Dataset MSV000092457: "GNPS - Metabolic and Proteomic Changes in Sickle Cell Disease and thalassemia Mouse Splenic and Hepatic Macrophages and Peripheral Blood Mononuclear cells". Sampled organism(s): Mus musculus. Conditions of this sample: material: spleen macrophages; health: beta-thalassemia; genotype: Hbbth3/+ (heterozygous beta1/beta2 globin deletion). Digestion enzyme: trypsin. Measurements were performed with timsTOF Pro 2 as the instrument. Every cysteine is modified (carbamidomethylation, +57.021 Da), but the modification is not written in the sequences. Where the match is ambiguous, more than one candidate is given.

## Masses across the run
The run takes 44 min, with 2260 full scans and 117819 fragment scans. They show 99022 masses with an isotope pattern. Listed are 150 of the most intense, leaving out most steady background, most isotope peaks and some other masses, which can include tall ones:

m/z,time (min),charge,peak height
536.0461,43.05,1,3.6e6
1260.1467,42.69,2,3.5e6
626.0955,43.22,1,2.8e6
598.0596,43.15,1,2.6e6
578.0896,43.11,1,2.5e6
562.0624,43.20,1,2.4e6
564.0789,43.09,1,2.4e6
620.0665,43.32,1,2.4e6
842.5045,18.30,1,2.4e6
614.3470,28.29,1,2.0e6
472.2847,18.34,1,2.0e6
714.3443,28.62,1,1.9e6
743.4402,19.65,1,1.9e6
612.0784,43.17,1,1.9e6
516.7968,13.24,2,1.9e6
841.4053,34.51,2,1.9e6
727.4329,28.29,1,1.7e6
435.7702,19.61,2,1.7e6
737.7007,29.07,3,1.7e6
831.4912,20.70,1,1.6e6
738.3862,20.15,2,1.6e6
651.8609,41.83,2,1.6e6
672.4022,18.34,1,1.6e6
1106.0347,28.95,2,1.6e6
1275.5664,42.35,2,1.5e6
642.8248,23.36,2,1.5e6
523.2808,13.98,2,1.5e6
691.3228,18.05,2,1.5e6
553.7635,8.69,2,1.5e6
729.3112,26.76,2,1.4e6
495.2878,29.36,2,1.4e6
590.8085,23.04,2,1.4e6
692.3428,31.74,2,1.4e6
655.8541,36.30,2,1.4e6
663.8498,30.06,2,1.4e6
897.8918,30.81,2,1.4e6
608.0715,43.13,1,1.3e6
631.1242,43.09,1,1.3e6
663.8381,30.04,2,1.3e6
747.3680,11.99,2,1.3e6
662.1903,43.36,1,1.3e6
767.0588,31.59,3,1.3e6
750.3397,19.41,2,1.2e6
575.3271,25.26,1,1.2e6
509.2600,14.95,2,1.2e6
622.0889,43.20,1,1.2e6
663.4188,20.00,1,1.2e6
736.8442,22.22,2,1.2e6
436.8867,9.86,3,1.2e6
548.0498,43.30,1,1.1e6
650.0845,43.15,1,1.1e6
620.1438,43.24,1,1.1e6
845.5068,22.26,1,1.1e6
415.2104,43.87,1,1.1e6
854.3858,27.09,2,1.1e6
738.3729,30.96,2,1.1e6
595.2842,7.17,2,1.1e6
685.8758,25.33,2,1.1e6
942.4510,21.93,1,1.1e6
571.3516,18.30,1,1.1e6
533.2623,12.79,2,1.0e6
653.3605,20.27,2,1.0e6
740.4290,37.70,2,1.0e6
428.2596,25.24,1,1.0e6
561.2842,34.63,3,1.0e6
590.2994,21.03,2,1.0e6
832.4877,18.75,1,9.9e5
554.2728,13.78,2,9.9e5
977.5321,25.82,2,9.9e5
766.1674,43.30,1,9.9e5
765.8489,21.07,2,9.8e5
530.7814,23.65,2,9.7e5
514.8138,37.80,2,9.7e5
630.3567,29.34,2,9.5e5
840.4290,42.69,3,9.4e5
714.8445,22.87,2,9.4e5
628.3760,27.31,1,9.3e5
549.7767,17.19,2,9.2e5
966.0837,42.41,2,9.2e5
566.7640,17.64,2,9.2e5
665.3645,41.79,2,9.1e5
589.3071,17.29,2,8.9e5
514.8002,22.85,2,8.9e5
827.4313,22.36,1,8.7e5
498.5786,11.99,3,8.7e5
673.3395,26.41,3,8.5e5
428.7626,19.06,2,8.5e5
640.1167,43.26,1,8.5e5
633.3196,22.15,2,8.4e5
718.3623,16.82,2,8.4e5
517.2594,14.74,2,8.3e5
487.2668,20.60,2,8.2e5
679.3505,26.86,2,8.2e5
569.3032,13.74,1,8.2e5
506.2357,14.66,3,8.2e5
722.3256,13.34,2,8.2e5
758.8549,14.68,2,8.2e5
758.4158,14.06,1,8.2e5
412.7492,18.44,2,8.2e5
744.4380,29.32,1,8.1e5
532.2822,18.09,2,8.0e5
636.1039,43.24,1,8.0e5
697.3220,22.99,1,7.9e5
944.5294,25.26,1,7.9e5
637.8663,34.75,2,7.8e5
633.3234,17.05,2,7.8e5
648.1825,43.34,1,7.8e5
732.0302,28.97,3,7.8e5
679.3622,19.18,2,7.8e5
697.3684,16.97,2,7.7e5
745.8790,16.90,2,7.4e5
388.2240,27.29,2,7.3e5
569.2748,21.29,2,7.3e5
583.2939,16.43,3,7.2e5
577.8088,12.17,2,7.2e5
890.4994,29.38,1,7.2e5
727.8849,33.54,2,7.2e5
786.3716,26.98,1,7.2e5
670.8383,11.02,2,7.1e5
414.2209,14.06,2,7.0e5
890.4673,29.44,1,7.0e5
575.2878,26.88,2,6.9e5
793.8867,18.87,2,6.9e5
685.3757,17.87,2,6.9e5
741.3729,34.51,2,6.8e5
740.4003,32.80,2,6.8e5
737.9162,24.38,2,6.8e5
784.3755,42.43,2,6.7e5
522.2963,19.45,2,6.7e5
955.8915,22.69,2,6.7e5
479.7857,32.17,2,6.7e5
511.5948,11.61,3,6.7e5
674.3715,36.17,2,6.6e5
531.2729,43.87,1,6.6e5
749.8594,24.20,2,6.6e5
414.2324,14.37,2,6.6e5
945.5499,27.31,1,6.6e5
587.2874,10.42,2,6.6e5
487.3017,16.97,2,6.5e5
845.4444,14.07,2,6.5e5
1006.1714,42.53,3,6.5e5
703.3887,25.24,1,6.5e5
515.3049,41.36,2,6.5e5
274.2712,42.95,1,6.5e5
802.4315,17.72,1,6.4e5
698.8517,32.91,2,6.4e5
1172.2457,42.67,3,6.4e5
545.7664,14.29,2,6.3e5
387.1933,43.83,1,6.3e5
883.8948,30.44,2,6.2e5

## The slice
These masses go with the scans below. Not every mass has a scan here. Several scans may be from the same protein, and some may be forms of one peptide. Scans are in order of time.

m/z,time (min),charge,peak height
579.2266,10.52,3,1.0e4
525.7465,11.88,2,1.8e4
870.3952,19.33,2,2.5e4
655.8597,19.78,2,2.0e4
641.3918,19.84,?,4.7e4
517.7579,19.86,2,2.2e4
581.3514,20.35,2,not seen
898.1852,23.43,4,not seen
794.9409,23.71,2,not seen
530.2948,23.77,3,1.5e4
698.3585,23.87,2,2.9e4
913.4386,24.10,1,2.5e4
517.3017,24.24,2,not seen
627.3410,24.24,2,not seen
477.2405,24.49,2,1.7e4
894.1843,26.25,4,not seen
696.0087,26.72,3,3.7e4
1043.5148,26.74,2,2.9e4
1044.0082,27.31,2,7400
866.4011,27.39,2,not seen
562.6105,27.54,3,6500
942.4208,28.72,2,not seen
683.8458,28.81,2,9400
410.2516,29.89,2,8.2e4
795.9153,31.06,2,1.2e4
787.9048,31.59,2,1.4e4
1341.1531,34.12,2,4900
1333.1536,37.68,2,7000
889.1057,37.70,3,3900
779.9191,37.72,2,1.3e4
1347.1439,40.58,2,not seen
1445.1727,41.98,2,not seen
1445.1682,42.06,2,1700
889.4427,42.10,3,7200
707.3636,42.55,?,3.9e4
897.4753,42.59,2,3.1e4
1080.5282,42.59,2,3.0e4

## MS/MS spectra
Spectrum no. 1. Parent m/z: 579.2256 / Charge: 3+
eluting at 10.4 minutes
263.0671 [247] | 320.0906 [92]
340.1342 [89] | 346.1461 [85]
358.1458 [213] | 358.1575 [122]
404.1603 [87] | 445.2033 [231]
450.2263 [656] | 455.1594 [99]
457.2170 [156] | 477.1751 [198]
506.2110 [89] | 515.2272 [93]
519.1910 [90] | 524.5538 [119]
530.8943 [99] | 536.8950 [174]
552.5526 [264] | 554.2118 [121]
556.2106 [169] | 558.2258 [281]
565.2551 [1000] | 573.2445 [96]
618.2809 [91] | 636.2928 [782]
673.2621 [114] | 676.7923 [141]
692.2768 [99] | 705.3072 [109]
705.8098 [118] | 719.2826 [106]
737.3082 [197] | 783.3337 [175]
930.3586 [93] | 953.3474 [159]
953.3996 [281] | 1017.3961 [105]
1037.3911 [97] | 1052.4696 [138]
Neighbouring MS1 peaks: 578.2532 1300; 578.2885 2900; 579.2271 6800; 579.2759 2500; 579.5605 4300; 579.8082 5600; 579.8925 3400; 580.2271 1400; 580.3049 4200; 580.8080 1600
Peak annotations:
450.2263 y4
565.2551 y5
636.2928 y6
930.3586 y8
1017.3961 y9
737.3082 y13++
263.0671 b2
320.0906 b3
719.2826 b6
618.2809 y6-H2O
556.2106 b5-CH4SO
457.2170 GYHV internal
Peptide call: DM(ox)GYHVSMM(diox)ADSTSR, 0.50; alternatively DM(ox)GYHVSM(diox)MADSTSR, 0.40
From: V-type proton ATPase catalytic subunit A (Atp6v1a, P50516)

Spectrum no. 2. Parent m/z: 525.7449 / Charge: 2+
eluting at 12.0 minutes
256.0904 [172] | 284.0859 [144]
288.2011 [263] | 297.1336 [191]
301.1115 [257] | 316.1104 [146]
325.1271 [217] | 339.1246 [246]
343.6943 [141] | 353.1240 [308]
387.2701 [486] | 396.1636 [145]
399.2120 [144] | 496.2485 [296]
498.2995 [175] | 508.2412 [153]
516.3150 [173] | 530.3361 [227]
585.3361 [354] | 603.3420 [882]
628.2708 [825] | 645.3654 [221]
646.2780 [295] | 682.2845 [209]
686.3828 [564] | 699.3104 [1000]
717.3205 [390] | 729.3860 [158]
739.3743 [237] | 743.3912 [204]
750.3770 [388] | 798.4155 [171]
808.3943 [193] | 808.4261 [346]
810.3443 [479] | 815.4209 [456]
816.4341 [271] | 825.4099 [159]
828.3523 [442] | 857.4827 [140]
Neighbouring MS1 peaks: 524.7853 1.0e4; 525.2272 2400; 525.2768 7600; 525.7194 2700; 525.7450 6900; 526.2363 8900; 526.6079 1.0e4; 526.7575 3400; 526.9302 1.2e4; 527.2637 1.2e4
Peak annotations:
288.2011 y2
387.2701 y3
516.3150 y4
603.3420 y5
750.3770 y6
301.1115 b3
498.2995 y4-H2O
585.3361 y5-H2O
686.3828 y6-CH4SO
815.4209 y7-CH4SO
284.0859 b3-NH3
Peptide call: GNEM(ox)SEVLR, 0.99
From: V-type proton ATPase catalytic subunit A (Atp6v1a, P50516)

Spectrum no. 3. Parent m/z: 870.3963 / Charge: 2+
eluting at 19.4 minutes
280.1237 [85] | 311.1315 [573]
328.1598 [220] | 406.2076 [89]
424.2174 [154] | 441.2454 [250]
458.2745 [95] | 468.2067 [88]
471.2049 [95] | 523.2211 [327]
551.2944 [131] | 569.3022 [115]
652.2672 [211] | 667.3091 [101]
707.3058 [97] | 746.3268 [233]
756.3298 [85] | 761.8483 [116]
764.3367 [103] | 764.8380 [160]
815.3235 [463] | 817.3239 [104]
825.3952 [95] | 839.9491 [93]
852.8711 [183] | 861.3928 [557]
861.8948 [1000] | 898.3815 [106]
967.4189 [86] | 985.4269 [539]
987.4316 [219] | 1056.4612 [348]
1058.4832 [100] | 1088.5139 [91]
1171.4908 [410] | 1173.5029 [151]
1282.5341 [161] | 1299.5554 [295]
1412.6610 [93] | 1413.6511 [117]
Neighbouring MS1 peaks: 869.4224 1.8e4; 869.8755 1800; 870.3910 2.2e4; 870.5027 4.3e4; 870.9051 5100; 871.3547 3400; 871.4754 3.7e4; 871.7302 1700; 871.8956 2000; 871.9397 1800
Peak annotations:
523.2211 y4
652.2672 y5
815.3235 y6
985.4269 y8
1056.4612 y9
1171.4908 y10
1299.5554 y11
1412.6610 y12
328.1598 b3
441.2454 b4
569.3022 b5
967.4189 y8-H2O
1282.5341 y11-NH3
761.8483 y13-H2O++
311.1315 b3-NH3
424.2174 b4-NH3
551.2944 b5-H2O
667.3091 b6-NH3
861.3928 parent-H2O++
861.8948 parent-NH3++
Peptide call: QAQLQDAGIYECESK, 0.99
From: Vascular cell adhesion protein 1 (Vcam1, P29533)

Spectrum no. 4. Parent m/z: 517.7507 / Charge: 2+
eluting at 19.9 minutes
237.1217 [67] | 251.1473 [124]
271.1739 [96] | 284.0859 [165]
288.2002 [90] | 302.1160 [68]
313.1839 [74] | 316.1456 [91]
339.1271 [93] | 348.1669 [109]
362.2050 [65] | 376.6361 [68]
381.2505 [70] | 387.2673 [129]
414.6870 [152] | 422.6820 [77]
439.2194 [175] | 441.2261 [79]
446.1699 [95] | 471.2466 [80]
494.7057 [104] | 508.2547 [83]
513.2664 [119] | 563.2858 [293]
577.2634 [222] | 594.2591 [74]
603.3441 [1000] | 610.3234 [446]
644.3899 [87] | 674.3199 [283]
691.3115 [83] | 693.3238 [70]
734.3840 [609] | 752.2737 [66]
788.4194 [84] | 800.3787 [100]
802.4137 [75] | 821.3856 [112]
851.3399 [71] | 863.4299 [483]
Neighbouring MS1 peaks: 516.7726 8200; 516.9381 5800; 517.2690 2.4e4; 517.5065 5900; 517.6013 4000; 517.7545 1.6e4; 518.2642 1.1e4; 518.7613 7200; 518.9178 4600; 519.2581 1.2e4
Against scan 2, the neutral mass is about 15.99 Da lighter. The peaks in common include scan 2's y2, y3 and y5. Moved by the same mass: that scan's y6 to 734.3840.
Peak annotations:
288.2002 y2
387.2673 y3
603.3441 y5
734.3840 y6
863.4299 y7
271.1739 y2-NH3
284.0859 b3-NH3
Peptide call: GNEMSEVLR, 0.99
From: V-type proton ATPase catalytic subunit A (Atp6v1a, P50516)

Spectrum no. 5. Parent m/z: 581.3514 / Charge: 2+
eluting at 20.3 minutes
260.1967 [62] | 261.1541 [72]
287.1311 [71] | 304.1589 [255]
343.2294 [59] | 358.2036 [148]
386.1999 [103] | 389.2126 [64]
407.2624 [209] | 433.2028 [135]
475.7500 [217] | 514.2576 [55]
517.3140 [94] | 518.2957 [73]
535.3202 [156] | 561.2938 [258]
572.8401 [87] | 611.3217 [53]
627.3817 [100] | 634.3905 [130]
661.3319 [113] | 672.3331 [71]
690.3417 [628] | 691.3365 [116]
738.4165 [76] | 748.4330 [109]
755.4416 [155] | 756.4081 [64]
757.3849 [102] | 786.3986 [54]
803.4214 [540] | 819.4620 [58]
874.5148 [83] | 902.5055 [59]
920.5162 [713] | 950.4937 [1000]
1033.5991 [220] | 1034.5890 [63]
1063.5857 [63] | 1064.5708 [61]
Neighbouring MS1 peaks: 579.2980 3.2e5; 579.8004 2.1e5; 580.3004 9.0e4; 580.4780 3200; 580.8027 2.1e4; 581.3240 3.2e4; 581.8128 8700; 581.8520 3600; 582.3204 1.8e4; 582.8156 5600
Peak annotations:
260.1967 y2
407.2624 y3
535.3202 y4
634.3905 y5
748.4330 y6
819.4620 y7
920.5162 y8
1033.5991 y9
517.3140 y9++
343.2294 b3
627.3817 b6
755.4416 b7
902.5055 b8
518.2957 y4-NH3
738.4165 b7-NH3
874.5148 a8
572.8401 parent-NH3++
287.1311 TAN internal
386.1999 TANV internal
Peptide call: KLTANVQFIK, 0.99
From: N-acylethanolamine-hydrolyzing acid amidase (Naaa, Q9D7V9)
Probable second peptide in the scan: VLFLEKEER (2+, m/z 581.83): y2 304.1589, y3 433.2028, y4 561.2938, y5 690.3417, y6 803.4214, y7 950.4937

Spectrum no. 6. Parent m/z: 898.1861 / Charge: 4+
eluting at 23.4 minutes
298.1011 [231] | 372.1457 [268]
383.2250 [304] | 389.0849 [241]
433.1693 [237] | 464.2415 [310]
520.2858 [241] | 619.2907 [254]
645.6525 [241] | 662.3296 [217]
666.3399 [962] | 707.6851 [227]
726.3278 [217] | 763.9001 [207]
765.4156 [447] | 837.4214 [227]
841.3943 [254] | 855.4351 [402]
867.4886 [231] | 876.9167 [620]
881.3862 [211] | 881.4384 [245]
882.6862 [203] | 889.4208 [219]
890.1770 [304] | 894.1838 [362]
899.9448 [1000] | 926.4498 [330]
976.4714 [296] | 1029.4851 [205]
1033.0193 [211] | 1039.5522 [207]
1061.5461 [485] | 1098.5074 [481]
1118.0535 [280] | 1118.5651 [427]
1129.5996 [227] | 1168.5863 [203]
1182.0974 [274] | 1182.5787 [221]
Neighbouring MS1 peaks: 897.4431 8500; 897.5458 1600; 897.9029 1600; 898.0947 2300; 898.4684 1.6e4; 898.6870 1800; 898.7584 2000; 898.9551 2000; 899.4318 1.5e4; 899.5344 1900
Peak annotations:
464.2415 y4
666.3399 y6
765.4156 y7
1098.5074 y10
855.4351 b8
1039.5522 b10
520.2858 b10++
876.9167 b16++
926.4498 b17++
707.6851 b20+++
1118.0535 b22++
1182.0974 b23++
726.3278 y14-H2O++
837.4214 b8-H2O
1118.5651 b22++ isotope
Peptide call: TERPVNSAALSPNYDHVVLGGGQEAM(ox)DVTTTSTR, 0.90
From: Eukaryotic translation initiation factor 3 subunit I (Eif3i, Q9QZD9)

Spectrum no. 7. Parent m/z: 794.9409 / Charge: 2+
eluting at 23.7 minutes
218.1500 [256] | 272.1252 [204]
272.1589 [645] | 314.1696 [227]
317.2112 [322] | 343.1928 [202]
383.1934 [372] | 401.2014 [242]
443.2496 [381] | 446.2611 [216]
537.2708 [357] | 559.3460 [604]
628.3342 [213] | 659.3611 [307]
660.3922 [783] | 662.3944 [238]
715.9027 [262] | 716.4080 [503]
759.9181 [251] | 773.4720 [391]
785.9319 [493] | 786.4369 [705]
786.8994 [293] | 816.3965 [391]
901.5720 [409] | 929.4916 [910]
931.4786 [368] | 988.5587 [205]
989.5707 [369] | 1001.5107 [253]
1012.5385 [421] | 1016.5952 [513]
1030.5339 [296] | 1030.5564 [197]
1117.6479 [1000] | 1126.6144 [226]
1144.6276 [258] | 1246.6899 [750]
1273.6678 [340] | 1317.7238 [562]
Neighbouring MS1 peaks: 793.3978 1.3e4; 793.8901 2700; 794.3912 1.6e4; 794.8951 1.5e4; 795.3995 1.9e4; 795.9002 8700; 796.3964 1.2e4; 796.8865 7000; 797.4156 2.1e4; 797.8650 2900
Peak annotations:
218.1500 y2
446.2611 y4
559.3460 y5
660.3922 y6
773.4720 y7
901.5720 y8
1016.5952 y9
1117.6479 y10
1246.6899 y11
1317.7238 y12
659.3611 y12++
715.9027 y13++
272.1589 b3
343.1928 b4
816.3965 b8
929.4916 b9
1030.5339 b10
1012.5385 b10-H2O
1126.6144 b11-NH3
628.3342 b12-NH3++
785.9319 parent-H2O++
786.4369 parent-NH3++
314.1696 LAE internal
401.2014 SLAE internal
443.2496 TLEV internal
Peptide call: ASLAETDKITLEVAK, 0.99
From: V-type proton ATPase catalytic subunit A (Atp6v1a, P50516)

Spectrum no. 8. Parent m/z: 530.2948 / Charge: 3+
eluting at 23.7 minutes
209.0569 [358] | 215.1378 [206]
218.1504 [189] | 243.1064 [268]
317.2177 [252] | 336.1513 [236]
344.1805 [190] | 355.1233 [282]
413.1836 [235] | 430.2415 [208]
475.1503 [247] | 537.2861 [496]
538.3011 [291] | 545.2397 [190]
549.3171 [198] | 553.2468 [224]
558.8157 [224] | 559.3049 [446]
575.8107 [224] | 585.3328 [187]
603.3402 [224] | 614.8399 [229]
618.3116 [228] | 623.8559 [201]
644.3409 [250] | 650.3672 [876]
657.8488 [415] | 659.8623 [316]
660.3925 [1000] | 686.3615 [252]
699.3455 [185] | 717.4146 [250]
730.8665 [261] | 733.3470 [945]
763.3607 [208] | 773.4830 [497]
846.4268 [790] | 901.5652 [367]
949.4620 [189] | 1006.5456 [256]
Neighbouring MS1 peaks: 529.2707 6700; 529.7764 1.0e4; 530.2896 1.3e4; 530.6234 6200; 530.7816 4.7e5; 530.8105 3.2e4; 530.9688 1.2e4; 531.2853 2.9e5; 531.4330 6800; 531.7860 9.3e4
The same neutral mass as scan 7, at another charge and at about the same time. The peaks in common include scan 7's y2, y6, y7 and y8.
Peak annotations:
218.1504 y2
317.2177 y3
660.3925 y6
773.4830 y7
901.5652 y8
623.8559 y11++
686.3615 b13++
614.8399 y11-H2O++
650.3672 y12-H2O++
344.1805 TLE internal
Peptide call: ASLAETDKITLEVAK, 0.90
From: V-type proton ATPase catalytic subunit A (Atp6v1a, P50516)

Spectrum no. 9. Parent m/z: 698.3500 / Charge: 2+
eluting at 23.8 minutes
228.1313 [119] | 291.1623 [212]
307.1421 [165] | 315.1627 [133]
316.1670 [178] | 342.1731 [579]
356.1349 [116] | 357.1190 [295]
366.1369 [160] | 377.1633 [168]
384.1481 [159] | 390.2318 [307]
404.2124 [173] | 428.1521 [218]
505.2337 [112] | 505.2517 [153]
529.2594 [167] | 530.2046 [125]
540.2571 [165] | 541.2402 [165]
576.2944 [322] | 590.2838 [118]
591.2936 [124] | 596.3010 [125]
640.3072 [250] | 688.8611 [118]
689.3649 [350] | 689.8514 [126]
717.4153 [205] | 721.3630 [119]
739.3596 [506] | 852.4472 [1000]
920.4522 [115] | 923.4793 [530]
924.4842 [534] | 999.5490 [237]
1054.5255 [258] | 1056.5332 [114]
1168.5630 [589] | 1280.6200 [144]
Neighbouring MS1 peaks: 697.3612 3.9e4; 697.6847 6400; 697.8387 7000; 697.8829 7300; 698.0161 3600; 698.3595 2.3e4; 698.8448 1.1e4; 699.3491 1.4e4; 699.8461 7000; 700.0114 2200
Peak annotations:
291.1623 y3
390.2318 y4
505.2517 y5
576.2944 y6
739.3596 y7
852.4472 y8
923.4793 y9
1054.5255 y10
1168.5630 y11
228.1313 b2
342.1731 b3
721.3630 y7-H2O
640.3072 b6-NH3
316.1670 MAL internal
924.4842 y9 isotope
Peptide call: VQNMALYADVSGK, 0.99
From: Translocon-associated protein subunit delta (Ssr4, Q62186)

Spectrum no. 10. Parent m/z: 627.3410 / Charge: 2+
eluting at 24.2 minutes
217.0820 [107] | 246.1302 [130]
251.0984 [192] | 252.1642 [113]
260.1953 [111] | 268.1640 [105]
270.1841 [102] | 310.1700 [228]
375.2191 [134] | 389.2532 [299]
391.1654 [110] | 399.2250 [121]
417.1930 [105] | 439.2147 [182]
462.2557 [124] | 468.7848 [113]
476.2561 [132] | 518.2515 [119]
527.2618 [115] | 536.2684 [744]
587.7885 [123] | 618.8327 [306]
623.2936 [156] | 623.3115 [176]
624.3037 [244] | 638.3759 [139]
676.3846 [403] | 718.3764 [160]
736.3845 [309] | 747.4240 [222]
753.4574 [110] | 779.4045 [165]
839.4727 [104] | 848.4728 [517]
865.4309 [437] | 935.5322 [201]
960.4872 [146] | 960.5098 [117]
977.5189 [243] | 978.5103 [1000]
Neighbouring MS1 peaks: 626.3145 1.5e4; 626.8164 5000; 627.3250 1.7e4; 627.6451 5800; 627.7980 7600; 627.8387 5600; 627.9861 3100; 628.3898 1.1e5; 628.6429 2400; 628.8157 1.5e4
Peak annotations:
310.1700 y2
439.2147 y3
536.2684 y4
623.3115 y5
736.3845 y6
865.4309 y7
978.5103 y8
389.2532 b3
518.2515 y4-H2O
718.3764 y6-H2O
960.5098 y8-H2O
399.2250 b7-H2O++
618.8327 parent-NH3++
Peptide call: FKIEISPEYK, 0.99
From: Vascular cell adhesion protein 1 (Vcam1, P29533)

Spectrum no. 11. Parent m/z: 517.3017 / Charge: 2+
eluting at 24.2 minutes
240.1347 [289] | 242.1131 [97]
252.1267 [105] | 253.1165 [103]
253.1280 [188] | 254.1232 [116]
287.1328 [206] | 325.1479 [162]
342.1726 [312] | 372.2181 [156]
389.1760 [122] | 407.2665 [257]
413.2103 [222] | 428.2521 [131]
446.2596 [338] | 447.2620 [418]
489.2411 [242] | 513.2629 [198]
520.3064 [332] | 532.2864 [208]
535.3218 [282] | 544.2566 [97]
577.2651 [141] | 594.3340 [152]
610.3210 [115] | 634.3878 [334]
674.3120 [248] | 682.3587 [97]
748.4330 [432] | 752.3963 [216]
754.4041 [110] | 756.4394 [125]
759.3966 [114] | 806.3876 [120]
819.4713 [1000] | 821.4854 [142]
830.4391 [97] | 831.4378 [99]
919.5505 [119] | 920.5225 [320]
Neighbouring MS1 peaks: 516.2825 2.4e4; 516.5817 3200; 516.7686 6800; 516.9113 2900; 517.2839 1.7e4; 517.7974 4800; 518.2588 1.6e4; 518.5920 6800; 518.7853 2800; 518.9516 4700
Relative to scan 5, this peptide measures about 128.10 Da lighter. Recurring here: scan 5's y3, y4, y5, y6, y7 and y8.
Peak annotations:
407.2665 y3
535.3218 y4
634.3878 y5
748.4330 y6
819.4713 y7
920.5225 y8
610.3210 b6-NH3
287.1328 TAN internal
413.2103 ANVQ internal
489.2411 NVQF internal
Peptide call: LTANVQFIK, 0.99
From: N-acylethanolamine-hydrolyzing acid amidase (Naaa, Q9D7V9)

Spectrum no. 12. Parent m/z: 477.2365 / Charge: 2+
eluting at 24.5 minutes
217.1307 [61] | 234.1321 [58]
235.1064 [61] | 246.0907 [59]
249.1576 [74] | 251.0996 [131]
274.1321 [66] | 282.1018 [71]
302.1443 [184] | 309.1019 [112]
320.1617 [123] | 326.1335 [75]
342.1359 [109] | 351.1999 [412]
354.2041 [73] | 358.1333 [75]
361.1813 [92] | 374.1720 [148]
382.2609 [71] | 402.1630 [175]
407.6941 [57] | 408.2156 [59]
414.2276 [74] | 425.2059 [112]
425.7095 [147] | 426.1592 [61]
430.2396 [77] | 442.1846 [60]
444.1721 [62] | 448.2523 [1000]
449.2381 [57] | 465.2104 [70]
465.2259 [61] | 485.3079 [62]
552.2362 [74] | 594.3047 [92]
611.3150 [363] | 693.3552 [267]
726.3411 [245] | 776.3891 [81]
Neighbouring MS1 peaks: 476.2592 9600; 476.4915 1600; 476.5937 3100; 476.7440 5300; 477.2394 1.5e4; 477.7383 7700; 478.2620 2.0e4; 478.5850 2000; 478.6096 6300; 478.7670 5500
Peak annotations:
351.1999 y3
448.2523 y4
611.3150 y5
726.3411 y6
326.1335 b3-NH3
465.2104 YPFG internal
Peptide call: NLDYPFGK, 0.99
From: N-acylethanolamine-hydrolyzing acid amidase (Naaa, Q9D7V9)

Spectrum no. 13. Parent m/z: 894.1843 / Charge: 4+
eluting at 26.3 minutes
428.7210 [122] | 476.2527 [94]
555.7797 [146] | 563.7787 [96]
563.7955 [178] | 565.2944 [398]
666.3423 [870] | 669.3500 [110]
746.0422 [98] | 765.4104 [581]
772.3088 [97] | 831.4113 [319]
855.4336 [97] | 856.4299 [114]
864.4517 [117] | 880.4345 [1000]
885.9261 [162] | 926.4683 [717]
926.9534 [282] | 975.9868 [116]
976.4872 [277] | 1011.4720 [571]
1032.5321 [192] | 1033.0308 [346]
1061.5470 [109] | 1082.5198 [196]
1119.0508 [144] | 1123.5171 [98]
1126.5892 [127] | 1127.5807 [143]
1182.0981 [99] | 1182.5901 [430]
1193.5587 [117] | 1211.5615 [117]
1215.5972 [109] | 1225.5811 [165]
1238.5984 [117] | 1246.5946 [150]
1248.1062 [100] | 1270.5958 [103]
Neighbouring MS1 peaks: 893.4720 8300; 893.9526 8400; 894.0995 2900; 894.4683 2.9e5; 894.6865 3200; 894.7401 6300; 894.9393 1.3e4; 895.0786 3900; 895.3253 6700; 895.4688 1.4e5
Relative to scan 6, this peptide measures about 16.01 Da lighter. Shared peaks include scan 6's b8, b23++, y6 and y7. Shifted by that mass: scan 6's y10 to 1082.5198.
Peak annotations:
565.2944 y5
666.3423 y6
765.4104 y7
880.4345 y8
1011.4720 y9
1082.5198 y10
1211.5615 y11
855.4336 b8
926.4683 b9
1126.5892 b11
563.7955 b11++
669.3500 b13++
975.9868 b18++
1032.5321 b19++
1182.0981 b23++
1246.5946 b24++
831.4113 b24+++
1193.5587 y11-H2O
1033.0308 b19++ isotope
Peptide call: TERPVNSAALSPNYDHVVLGGGQEAMDVTTTSTR, 0.90
From: Eukaryotic translation initiation factor 3 subunit I (Eif3i, Q9QZD9)

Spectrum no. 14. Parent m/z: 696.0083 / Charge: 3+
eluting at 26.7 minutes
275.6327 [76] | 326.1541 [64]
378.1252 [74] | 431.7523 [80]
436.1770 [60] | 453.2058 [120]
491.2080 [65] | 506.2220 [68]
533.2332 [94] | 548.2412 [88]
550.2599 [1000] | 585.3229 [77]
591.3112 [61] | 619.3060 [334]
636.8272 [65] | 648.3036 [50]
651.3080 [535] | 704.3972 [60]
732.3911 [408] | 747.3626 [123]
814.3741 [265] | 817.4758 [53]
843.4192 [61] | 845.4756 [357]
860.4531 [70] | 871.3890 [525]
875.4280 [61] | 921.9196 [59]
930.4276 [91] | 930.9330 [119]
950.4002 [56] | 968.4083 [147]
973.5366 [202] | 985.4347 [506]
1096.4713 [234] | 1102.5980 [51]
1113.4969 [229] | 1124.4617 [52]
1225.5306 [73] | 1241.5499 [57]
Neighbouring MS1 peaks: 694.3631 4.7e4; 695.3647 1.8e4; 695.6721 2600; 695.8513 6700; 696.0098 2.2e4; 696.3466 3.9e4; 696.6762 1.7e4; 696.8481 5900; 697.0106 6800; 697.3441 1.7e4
Peak annotations:
453.2058 y3
550.2599 y4
275.6327 y4++
651.3080 y5
326.1541 y5++
814.3741 y6
871.3890 y7
985.4347 y8
1113.4969 y9
1241.5499 y10
930.4276 y15++
585.3229 b5
732.3911 b6
845.4756 b7
973.5366 b8
636.8272 b11++
436.1770 y3-NH3
533.2332 y4-NH3
968.4083 y8-NH3
1096.4713 y9-NH3
548.2412 y9-H2O++
921.9196 y15-NH3++
704.3972 a6
817.4758 a7
378.1252 DDF internal
506.2220 KDDF internal
930.9330 y15++ isotope
Peptide call: LIKDDFLQQNGYTPYDR, 0.99
From: V-type proton ATPase catalytic subunit A (Atp6v1a, P50516)

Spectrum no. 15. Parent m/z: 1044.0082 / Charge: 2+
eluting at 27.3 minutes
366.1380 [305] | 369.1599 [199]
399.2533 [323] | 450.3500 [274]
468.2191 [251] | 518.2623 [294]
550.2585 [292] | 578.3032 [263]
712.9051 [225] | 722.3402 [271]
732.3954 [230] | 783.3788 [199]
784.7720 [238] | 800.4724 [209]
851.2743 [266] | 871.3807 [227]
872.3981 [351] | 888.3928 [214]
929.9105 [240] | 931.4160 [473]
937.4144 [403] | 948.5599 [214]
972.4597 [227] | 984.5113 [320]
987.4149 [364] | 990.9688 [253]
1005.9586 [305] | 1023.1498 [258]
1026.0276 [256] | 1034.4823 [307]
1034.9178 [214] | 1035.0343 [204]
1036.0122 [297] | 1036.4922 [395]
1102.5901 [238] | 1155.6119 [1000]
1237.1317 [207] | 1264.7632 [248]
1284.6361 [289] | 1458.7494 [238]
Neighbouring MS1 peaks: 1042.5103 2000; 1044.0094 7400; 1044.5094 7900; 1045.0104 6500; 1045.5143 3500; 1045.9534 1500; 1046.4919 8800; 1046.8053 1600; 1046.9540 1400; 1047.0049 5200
Peak annotations:
550.2585 y4
871.3807 y7
732.3954 b6
Peptide call: LIKDDFLQQN(deam)GYTPYDR, 0.20; alternatively LIKDDFLQQ(deam)NGYTPYDR, 0.15; alternatively LIKDDFLQ(deam)QNGYTPYDR, 0.05; alternatively LIKDDFLQQNGYTPYDR selected as M+1, 0.05; alternatively other, 0.55
From: V-type proton ATPase catalytic subunit A (Atp6v1a, P50516), if the peptide is right

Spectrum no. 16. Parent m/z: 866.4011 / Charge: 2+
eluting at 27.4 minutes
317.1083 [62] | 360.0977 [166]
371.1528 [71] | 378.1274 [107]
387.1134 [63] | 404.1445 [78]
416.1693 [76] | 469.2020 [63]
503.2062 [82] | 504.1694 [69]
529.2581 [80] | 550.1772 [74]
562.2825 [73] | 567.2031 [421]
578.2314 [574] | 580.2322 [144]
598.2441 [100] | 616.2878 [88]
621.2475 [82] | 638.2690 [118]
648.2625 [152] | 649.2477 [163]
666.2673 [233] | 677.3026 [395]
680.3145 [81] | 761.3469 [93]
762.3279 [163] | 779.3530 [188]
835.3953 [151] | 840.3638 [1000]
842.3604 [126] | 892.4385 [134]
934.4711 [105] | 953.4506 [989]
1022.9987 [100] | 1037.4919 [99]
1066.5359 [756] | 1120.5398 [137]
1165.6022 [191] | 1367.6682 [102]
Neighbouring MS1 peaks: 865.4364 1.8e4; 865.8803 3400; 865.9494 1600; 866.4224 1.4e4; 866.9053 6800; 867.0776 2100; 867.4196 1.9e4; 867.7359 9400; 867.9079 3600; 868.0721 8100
Peak annotations:
578.2314 y5
677.3026 y6
840.3638 y7
953.4506 y8
1066.5359 y9
1165.6022 y10
1367.6682 y12
567.2031 b5
666.2673 b6
779.3530 b7
892.4385 b8
503.2062 y4-H2O
550.1772 b5-NH3
648.2625 b6-H2O
649.2477 b6-NH3
761.3469 b7-H2O
762.3279 b7-NH3
1037.4919 b9-H2O
317.1083 NSD internal
Peptide call: YSNSDVIIYVGCGER, 0.99
From: V-type proton ATPase catalytic subunit A (Atp6v1a, P50516)

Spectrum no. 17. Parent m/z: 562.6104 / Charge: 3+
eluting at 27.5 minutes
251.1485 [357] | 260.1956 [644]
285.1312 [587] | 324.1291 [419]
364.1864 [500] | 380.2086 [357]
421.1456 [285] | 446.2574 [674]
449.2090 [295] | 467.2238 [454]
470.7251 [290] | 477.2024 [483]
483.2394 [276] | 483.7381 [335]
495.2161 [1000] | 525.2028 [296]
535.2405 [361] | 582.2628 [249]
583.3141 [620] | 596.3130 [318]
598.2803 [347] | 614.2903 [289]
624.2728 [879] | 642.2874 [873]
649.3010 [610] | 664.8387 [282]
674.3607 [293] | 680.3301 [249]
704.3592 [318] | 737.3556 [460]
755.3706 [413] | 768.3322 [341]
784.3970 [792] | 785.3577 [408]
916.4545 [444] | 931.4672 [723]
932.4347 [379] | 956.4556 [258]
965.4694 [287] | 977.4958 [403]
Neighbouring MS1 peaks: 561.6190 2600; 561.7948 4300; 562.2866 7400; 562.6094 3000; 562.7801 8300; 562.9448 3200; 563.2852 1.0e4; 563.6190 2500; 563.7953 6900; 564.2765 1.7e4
Peak annotations:
260.1956 y2
446.2574 y4
583.3141 y5
784.3970 y7
931.4672 y8
596.3130 y10++
664.8387 y11++
495.2161 b4
642.2874 b5
755.3706 b6
649.3010 b11++
680.3301 y6-NH3
477.2024 b4-H2O
624.2728 b5-H2O
737.3556 b6-H2O
467.2238 a4
614.2903 a5
251.1485 LH internal
324.1291 HGE internal
Peptide call: EDLHFLFSNHGEIK, 0.99
From: Lupus La protein homolog (Ssb, P32067)

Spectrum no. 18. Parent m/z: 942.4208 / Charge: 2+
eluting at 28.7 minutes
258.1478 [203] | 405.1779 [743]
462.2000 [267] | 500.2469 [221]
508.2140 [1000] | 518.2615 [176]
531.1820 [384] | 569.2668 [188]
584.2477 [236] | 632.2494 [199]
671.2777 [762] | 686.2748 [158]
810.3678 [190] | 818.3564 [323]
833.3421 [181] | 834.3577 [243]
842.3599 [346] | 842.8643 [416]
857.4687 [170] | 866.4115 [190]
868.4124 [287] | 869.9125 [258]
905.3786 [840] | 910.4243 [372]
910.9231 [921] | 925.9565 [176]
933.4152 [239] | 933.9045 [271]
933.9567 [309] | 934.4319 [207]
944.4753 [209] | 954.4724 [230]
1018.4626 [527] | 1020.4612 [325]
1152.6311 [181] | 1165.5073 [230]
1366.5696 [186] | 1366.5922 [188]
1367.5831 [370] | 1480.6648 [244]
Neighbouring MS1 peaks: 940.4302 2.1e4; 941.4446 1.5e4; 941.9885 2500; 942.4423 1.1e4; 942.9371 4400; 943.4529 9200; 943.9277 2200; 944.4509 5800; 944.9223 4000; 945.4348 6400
Peak annotations:
834.3577 y6
1165.5073 y9
1366.5696 y11
842.3599 y14++
258.1478 b3
405.1779 b4
518.2615 b5
500.2469 b5-H2O
833.3421 b8-NH3
910.4243 parent-CH4SO++
933.4152 parent-H2O++
933.9045 parent-NH3++
462.2000 M(ox)LSN internal
842.8643 y14++ isotope
Peptide call: TVGM(ox)LSNMISFYDM(diox)AR, 0.20; alternatively TVGM(ox)LSNM(diox)ISFYDMAR, 0.15; alternatively other, 0.65
From: V-type proton ATPase catalytic subunit A (Atp6v1a, P50516), if the peptide is right

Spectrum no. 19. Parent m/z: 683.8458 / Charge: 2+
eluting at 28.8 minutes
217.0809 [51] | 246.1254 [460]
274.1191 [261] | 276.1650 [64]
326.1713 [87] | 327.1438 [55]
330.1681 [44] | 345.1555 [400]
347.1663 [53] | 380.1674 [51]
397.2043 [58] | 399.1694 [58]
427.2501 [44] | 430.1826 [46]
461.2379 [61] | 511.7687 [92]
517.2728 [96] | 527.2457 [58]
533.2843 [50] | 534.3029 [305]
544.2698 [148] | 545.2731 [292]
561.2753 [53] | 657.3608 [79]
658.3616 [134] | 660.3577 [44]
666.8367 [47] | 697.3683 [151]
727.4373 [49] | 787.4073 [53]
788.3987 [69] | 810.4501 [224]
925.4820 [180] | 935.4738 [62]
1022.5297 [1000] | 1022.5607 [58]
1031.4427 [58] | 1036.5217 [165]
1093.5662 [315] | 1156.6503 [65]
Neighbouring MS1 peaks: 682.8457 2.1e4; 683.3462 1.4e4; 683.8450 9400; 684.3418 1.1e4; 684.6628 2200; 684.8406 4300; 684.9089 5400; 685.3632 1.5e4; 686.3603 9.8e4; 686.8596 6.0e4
Peak annotations:
534.3029 y4
697.3683 y5
810.4501 y6
925.4820 y7
1022.5297 y8
511.7687 y8++
1093.5662 y9
274.1191 b2
345.1555 b3
517.2728 y4-NH3
246.1254 a2
326.1713 PDI internal
Peptide call: CLAPDIYPVYR, 0.99
From: Vascular cell adhesion protein 1 (Vcam1, P29533)

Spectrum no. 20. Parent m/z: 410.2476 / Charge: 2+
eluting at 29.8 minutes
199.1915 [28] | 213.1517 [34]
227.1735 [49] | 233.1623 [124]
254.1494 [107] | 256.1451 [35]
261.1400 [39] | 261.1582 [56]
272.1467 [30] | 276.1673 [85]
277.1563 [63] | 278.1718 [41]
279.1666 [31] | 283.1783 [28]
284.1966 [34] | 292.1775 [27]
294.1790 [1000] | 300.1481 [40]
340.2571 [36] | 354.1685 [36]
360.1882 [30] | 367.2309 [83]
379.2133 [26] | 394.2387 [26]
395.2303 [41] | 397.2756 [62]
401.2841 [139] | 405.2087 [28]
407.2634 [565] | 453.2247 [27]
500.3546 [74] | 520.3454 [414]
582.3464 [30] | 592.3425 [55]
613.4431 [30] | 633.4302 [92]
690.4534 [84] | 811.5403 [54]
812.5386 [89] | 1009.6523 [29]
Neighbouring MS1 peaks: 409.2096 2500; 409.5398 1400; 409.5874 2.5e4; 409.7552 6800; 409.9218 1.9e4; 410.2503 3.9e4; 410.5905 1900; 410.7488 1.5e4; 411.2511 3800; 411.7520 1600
Peak annotations:
294.1790 y2
407.2634 y3
520.3454 y4
633.4302 y5
690.4534 y6
300.1481 b3
276.1673 y2-H2O
277.1563 y2-NH3
395.2303 b4-H2O
227.1735 II internal
233.1623 LF-CO internal
261.1582 LF internal
284.1966 GII internal
340.2571 IIL internal
397.2756 GIIL internal
Peptide call: EGIILFK, 0.95
From: Lupus La protein homolog (Ssb, P32067)

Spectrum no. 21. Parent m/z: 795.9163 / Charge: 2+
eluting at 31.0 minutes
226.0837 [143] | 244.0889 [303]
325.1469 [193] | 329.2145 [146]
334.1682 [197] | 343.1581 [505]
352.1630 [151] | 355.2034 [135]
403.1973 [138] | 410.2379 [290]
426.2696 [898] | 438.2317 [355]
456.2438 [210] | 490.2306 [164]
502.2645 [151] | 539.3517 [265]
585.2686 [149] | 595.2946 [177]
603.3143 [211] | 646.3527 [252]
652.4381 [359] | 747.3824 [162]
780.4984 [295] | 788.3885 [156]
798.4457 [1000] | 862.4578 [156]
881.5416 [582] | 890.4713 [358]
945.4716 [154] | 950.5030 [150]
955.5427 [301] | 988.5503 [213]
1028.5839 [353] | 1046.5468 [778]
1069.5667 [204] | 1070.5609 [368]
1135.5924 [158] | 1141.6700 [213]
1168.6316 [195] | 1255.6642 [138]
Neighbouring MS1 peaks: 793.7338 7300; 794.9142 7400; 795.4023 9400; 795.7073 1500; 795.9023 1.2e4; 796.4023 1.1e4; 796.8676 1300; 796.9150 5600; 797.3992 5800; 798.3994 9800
Peak annotations:
646.3527 y5
988.5503 y8
1135.5924 y9
244.0889 b2
343.1581 b3
456.2438 b4
945.4716 b8
403.1973 y3-NH3
226.0837 b2-H2O
325.1469 b3-H2O
438.2317 b4-H2O
585.2686 b5-H2O
490.2306 IM(ox)TQ internal
Peptide call: ENVIM(ox)TQILP(ox)CIK, 0.35; alternatively other, 0.65
From: Serine/threonine-protein phosphatase 2A 65 kDa regulatory subunit A alpha isoform (Ppp2r1a, Q76MZ3), if the peptide is right

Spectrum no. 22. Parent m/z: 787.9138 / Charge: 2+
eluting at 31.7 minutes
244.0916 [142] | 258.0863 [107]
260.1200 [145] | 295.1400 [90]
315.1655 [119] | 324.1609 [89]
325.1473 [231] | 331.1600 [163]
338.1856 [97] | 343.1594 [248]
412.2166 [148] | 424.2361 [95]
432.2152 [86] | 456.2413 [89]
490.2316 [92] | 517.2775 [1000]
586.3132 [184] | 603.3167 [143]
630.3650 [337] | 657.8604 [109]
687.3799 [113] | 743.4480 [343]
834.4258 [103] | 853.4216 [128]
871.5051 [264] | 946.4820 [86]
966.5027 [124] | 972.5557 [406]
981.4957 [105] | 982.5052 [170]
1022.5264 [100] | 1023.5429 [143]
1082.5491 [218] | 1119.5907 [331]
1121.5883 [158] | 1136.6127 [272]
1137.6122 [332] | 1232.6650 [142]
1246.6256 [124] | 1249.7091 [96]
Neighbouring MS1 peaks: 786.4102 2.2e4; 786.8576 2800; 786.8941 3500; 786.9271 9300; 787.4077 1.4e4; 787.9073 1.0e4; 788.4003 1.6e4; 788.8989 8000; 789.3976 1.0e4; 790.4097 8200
Peak annotations:
517.2775 y4
630.3650 y5
743.4480 y6
871.5051 y7
972.5557 y8
1119.5907 y9
1232.6650 y10
244.0916 b2
343.1594 b3
456.2413 b4
657.8604 y11-NH3++
325.1473 b3-H2O
1137.6122 b10-H2O
315.1655 a3
490.2316 IM(ox)TQ internal
Peptide call: ENVIM(ox)TQILPCIK, 0.99
From: Serine/threonine-protein phosphatase 2A 65 kDa regulatory subunit A alpha isoform (Ppp2r1a, Q76MZ3)

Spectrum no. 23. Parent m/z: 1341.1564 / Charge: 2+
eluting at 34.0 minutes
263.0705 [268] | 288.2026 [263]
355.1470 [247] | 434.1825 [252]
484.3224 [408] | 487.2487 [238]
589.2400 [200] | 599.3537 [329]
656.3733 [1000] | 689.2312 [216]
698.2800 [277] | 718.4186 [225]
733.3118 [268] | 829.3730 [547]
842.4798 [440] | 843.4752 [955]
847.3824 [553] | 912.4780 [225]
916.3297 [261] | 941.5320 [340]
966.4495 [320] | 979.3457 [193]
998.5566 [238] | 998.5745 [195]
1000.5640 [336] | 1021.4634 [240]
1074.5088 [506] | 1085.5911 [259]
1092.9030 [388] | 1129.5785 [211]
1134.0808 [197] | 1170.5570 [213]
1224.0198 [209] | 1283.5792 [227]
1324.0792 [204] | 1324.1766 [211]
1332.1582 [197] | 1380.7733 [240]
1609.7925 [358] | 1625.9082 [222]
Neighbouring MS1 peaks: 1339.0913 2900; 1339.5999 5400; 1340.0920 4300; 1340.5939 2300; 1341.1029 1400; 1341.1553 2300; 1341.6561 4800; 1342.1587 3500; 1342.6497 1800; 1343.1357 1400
Peak annotations:
288.2026 y2
484.3224 y4
599.3537 y5
656.3733 y6
842.4798 y8
941.5320 y9
998.5566 y10
1085.5911 y11
1134.0808 y21++
847.3824 b8
1074.5088 b10
829.3730 b8-H2O
1332.1582 parent-H2O++
263.0705 DM(ox) internal
Peptide call: LEGDM(ox)ATIQVYEETSGVSVGDPVLR, 0.90
From: V-type proton ATPase catalytic subunit A (Atp6v1a, P50516)

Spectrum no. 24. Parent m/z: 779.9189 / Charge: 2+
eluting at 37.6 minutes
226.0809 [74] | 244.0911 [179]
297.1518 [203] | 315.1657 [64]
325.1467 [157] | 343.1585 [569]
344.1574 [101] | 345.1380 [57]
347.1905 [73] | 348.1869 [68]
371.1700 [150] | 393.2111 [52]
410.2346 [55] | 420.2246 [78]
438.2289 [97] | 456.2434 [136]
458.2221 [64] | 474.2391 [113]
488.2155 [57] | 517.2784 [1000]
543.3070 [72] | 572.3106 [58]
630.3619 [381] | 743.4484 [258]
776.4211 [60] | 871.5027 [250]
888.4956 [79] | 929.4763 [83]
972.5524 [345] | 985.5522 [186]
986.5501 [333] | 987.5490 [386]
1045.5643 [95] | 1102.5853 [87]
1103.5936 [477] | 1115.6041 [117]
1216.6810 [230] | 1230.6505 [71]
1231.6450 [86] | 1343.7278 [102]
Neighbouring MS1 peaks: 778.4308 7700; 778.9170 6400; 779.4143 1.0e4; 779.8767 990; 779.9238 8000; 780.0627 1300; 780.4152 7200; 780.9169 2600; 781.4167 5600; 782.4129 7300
Relative to scan 22, the neutral mass is about 15.99 Da lighter. Recurring here: scan 22's b2, b3, b4, y4, y5, y6, y7 and y8. Shifted by that mass: that scan's y9 to 1103.5936, y10 to 1216.6810.
Peak annotations:
420.2246 y3
517.2784 y4
630.3619 y5
743.4484 y6
871.5027 y7
972.5524 y8
1103.5936 y9
1216.6810 y10
244.0911 b2
343.1585 b3
456.2434 b4
929.4763 b8
226.0809 b2-H2O
325.1467 b3-H2O
438.2289 b4-H2O
315.1657 a3
474.2391 IMTQ internal
Peptide call: ENVIMTQILPCIK, 0.99
From: Serine/threonine-protein phosphatase 2A 65 kDa regulatory subunit A alpha isoform (Ppp2r1a, Q76MZ3)
Probable second peptide in the scan: TILGAGPVLEAFGNAK (2+, m/z 779.43): y10 1045.5643, y11 1102.5853, y13 1230.6505, y14 1343.7278

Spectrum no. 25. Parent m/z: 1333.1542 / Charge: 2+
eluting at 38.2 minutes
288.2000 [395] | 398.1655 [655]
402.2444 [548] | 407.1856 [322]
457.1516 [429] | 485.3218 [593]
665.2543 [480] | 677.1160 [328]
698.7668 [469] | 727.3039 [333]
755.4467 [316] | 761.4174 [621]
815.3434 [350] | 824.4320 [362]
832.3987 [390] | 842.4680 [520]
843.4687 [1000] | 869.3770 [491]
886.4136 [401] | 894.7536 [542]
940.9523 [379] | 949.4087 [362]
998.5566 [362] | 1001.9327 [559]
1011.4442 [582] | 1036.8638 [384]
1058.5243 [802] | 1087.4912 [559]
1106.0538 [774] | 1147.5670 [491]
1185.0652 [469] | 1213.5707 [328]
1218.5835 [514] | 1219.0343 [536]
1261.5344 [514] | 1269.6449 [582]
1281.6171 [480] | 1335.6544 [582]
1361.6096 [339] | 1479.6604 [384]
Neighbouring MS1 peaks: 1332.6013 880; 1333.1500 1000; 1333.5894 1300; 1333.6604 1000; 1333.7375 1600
Compared with scan 23, the neutral mass is about 16.00 Da lighter. Recurring here: that scan's y2, y8 and y10. Moved by the same mass: that scan's b10 to 1058.5243.
Peak annotations:
288.2000 y2
755.4467 y7
842.4680 y8
998.5566 y10
1058.5243 b10
1479.6604 b13
Peptide call: LEGDMATIQVYEETSGVSVGDPVLR, 0.90
From: V-type proton ATPase catalytic subunit A (Atp6v1a, P50516)

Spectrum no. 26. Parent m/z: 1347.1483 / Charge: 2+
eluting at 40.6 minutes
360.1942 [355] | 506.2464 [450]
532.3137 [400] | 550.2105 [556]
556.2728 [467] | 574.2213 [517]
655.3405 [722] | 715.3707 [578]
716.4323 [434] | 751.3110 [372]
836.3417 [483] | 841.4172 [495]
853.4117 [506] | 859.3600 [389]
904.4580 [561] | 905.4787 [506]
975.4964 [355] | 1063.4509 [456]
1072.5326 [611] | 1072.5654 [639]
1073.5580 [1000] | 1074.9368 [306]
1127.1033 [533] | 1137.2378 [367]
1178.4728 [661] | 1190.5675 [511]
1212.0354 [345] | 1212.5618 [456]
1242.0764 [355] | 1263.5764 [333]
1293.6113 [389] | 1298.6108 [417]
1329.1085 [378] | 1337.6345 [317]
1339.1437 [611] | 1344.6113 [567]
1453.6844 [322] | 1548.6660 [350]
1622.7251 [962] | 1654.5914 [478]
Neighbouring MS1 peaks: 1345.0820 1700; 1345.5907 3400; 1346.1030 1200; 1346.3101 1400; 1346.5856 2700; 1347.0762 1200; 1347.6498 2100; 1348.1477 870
Peak annotations:
904.4580 y7
975.4964 y8
1072.5654 y9
853.4117 y15++
556.2728 b6
655.3405 b7
Peptide call: LQEGGAVTMTCSSEGLPAPEIFWGR, 0.90
From: Vascular cell adhesion protein 1 (Vcam1, P29533)

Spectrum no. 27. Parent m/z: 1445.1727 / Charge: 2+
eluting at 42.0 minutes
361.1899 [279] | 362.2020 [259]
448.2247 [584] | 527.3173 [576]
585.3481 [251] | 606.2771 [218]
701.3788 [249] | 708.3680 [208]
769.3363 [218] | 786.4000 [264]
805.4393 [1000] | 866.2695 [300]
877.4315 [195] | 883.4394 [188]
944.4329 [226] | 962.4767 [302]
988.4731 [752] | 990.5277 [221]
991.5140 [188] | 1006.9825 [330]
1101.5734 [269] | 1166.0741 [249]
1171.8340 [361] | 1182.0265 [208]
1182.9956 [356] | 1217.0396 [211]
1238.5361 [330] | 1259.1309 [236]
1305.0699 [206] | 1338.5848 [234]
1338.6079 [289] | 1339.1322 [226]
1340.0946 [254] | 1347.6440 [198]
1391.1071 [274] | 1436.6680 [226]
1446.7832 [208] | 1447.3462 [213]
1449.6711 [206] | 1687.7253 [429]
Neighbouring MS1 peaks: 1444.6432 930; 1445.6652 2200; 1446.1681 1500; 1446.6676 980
Peak annotations:
448.2247 y3
805.4393 y6
1687.7253 y14
1182.0265 y21++
1238.5361 y22++
527.3173 b5
786.4000 b8
988.4731 b10
1101.5734 b11
1449.6711 b14
1436.6680 parent-NH3++
Peptide call: TIAQIGDSMALTCSTTGCESPLFSWR, 0.90
From: Vascular cell adhesion protein 1 (Vcam1, P29533)

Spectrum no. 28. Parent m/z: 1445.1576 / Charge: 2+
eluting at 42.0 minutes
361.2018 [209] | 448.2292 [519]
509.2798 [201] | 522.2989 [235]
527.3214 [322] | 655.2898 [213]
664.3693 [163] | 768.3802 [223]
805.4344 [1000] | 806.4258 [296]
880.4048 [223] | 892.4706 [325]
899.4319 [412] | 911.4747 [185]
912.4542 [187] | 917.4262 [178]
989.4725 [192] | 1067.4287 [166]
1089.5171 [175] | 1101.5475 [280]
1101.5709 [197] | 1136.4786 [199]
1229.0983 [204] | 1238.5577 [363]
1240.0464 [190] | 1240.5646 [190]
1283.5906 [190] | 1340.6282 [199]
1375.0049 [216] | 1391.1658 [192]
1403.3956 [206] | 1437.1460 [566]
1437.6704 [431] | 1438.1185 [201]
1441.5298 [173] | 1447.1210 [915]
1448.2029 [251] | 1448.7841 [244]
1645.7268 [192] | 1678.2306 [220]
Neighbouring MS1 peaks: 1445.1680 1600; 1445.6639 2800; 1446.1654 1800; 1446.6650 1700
Same precursor as scan 27 and at about the same time. Shared peaks include scan 27's b5, b11, y3 and y6.
Peak annotations:
361.2018 y2
448.2292 y3
805.4344 y6
892.4706 y7
1238.5577 y10
527.3214 b5
917.4262 b9
1101.5709 b11
768.3802 b8-H2O
899.4319 b9-H2O
Peptide call: TIAQIGDSMALTCSTTGCESPLFSWR, 0.90
From: Vascular cell adhesion protein 1 (Vcam1, P29533)

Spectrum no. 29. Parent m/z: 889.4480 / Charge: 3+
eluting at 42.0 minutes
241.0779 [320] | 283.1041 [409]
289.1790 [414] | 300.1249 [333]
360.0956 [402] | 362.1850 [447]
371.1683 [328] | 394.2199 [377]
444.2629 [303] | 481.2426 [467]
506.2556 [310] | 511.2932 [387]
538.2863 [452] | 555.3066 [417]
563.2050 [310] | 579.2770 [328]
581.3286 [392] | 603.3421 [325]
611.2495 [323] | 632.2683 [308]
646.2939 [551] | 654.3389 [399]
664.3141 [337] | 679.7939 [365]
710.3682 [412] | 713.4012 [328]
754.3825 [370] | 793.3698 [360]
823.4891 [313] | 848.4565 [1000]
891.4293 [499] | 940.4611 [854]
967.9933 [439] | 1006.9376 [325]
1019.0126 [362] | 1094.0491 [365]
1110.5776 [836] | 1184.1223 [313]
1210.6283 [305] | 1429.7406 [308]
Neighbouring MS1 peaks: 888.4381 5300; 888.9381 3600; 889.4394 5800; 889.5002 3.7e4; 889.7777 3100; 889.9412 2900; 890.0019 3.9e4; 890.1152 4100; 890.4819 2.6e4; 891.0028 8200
Peak annotations:
754.3825 y7
940.4611 y8
1110.5776 y10
1429.7406 y13
967.9933 y18++
1184.1223 y22++
300.1249 b3
579.2770 y5-NH3
283.1041 b3-NH3
Peptide call: NGQIAFTGTTFVGYVGLWTGQSPHK, 0.90
From: N-acylethanolamine-hydrolyzing acid amidase (Naaa, Q9D7V9)

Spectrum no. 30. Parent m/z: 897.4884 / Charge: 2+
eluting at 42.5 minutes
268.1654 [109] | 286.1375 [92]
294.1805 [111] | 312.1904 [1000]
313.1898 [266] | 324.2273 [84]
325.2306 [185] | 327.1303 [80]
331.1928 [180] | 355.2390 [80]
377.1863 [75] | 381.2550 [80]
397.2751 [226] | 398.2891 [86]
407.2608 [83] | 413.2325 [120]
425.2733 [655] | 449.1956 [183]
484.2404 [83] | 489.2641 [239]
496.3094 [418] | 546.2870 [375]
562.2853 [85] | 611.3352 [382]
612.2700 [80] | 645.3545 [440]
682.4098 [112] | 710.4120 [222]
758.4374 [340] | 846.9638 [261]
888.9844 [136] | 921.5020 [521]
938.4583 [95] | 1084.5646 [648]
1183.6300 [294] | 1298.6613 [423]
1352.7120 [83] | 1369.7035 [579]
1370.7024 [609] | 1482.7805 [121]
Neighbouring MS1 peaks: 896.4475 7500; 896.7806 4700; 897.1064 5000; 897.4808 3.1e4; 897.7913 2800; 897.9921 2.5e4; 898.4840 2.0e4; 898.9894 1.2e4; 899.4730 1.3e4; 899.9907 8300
Peak annotations:
331.1928 y3
489.2641 y5
546.2870 y6
645.3545 y7
758.4374 y8
921.5020 y9
1084.5646 y10
1183.6300 y11
1298.6613 y12
1369.7035 y13
1482.7805 y14
846.9638 y16++
312.1904 b3
425.2733 b4
496.3094 b5
611.3352 b6
710.4120 b7
313.1898 y3-H2O
294.1805 b3-H2O
407.2608 b4-H2O
682.4098 a7
286.1375 ADV internal
324.2273 PLI internal
327.1303 YY internal
1370.7024 y13 isotope
Peptide call: TPLIADVYYIVGGTSPK, 0.99
From: N-acylethanolamine-hydrolyzing acid amidase (Naaa, Q9D7V9)

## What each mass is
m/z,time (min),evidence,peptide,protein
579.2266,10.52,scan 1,DM(ox)GYHVSMM(diox)ADSTSR (site uncertain),Atp6v1a
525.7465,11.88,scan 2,GNEM(ox)SEVLR,Atp6v1a
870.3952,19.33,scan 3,QAQLQDAGIYECESK,Vcam1
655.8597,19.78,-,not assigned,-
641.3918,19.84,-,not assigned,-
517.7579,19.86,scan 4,GNEMSEVLR,Atp6v1a
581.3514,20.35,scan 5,KLTANVQFIK,Naaa
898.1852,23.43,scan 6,TERPVNSAALSPNYDHVVLGGGQEAM(ox)DVTTTSTR,Eif3i
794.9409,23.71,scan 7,ASLAETDKITLEVAK,Atp6v1a
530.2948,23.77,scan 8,ASLAETDKITLEVAK,Atp6v1a
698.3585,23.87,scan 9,VQNMALYADVSGK,Ssr4
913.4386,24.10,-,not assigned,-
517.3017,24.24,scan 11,LTANVQFIK,Naaa
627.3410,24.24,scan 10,FKIEISPEYK,Vcam1
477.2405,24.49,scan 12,NLDYPFGK,Naaa
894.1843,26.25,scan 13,TERPVNSAALSPNYDHVVLGGGQEAMDVTTTSTR,Eif3i
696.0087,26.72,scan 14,LIKDDFLQQNGYTPYDR,Atp6v1a
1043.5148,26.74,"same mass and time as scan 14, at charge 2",LIKDDFLQQNGYTPYDR,Atp6v1a
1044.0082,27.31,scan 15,LIKDDFLQQN(deam)GYTPYDR (only a guess),"Atp6v1a, if the peptide is right"
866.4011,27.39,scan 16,YSNSDVIIYVGCGER,Atp6v1a
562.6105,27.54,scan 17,EDLHFLFSNHGEIK,Ssb
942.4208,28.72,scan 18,TVGM(ox)LSNMISFYDM(diox)AR (only a guess),"Atp6v1a, if the peptide is right"
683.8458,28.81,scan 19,CLAPDIYPVYR,Vcam1
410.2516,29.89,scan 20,EGIILFK,Ssb
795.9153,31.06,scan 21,ENVIM(ox)TQILP(ox)CIK (only a guess),"Ppp2r1a, if the peptide is right"
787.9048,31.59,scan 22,ENVIM(ox)TQILPCIK,Ppp2r1a
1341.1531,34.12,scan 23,LEGDM(ox)ATIQVYEETSGVSVGDPVLR,Atp6v1a
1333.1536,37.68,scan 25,LEGDMATIQVYEETSGVSVGDPVLR,Atp6v1a
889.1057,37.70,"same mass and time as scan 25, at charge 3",LEGDMATIQVYEETSGVSVGDPVLR,Atp6v1a
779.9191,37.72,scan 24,ENVIMTQILPCIK,Ppp2r1a
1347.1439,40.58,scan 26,LQEGGAVTMTCSSEGLPAPEIFWGR,Vcam1
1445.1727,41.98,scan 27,TIAQIGDSMALTCSTTGCESPLFSWR,Vcam1
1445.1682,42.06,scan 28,TIAQIGDSMALTCSTTGCESPLFSWR,Vcam1
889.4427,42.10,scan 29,NGQIAFTGTTFVGYVGLWTGQSPHK,Naaa
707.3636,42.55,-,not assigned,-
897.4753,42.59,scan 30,TPLIADVYYIVGGTSPK,Naaa
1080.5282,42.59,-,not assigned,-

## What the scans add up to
- Scans 1, 2, 4, 7, 8, 14, 16, 23 and 25: 6 peptides of V-type proton ATPase catalytic subunit A (Atp6v1a, P50516). These scans cover residues 57-81, 266-289, 339-353 and 499-530 of its 617 residues. Scans 15 and 18 may belong here too.
- Scans 3, 10, 19, 26, 27 and 28: 5 peptides of Vascular cell adhesion protein 1 (Vcam1, P29533). These scans cover residues 25-60, 137-147, 236-260 and 657-671 of its 739 residues.
- Scans 5, 11, 12, 29 and 30: 5 peptides of N-acylethanolamine-hydrolyzing acid amidase (Naaa, Q9D7V9). These scans cover residues 148-155, 159-193 and 245-261 of its 362 residues.
- Scans 17 and 20: 2 peptides of Lupus La protein homolog (Ssb, P32067). These scans cover residues 246-259 and 269-275 of its 415 residues.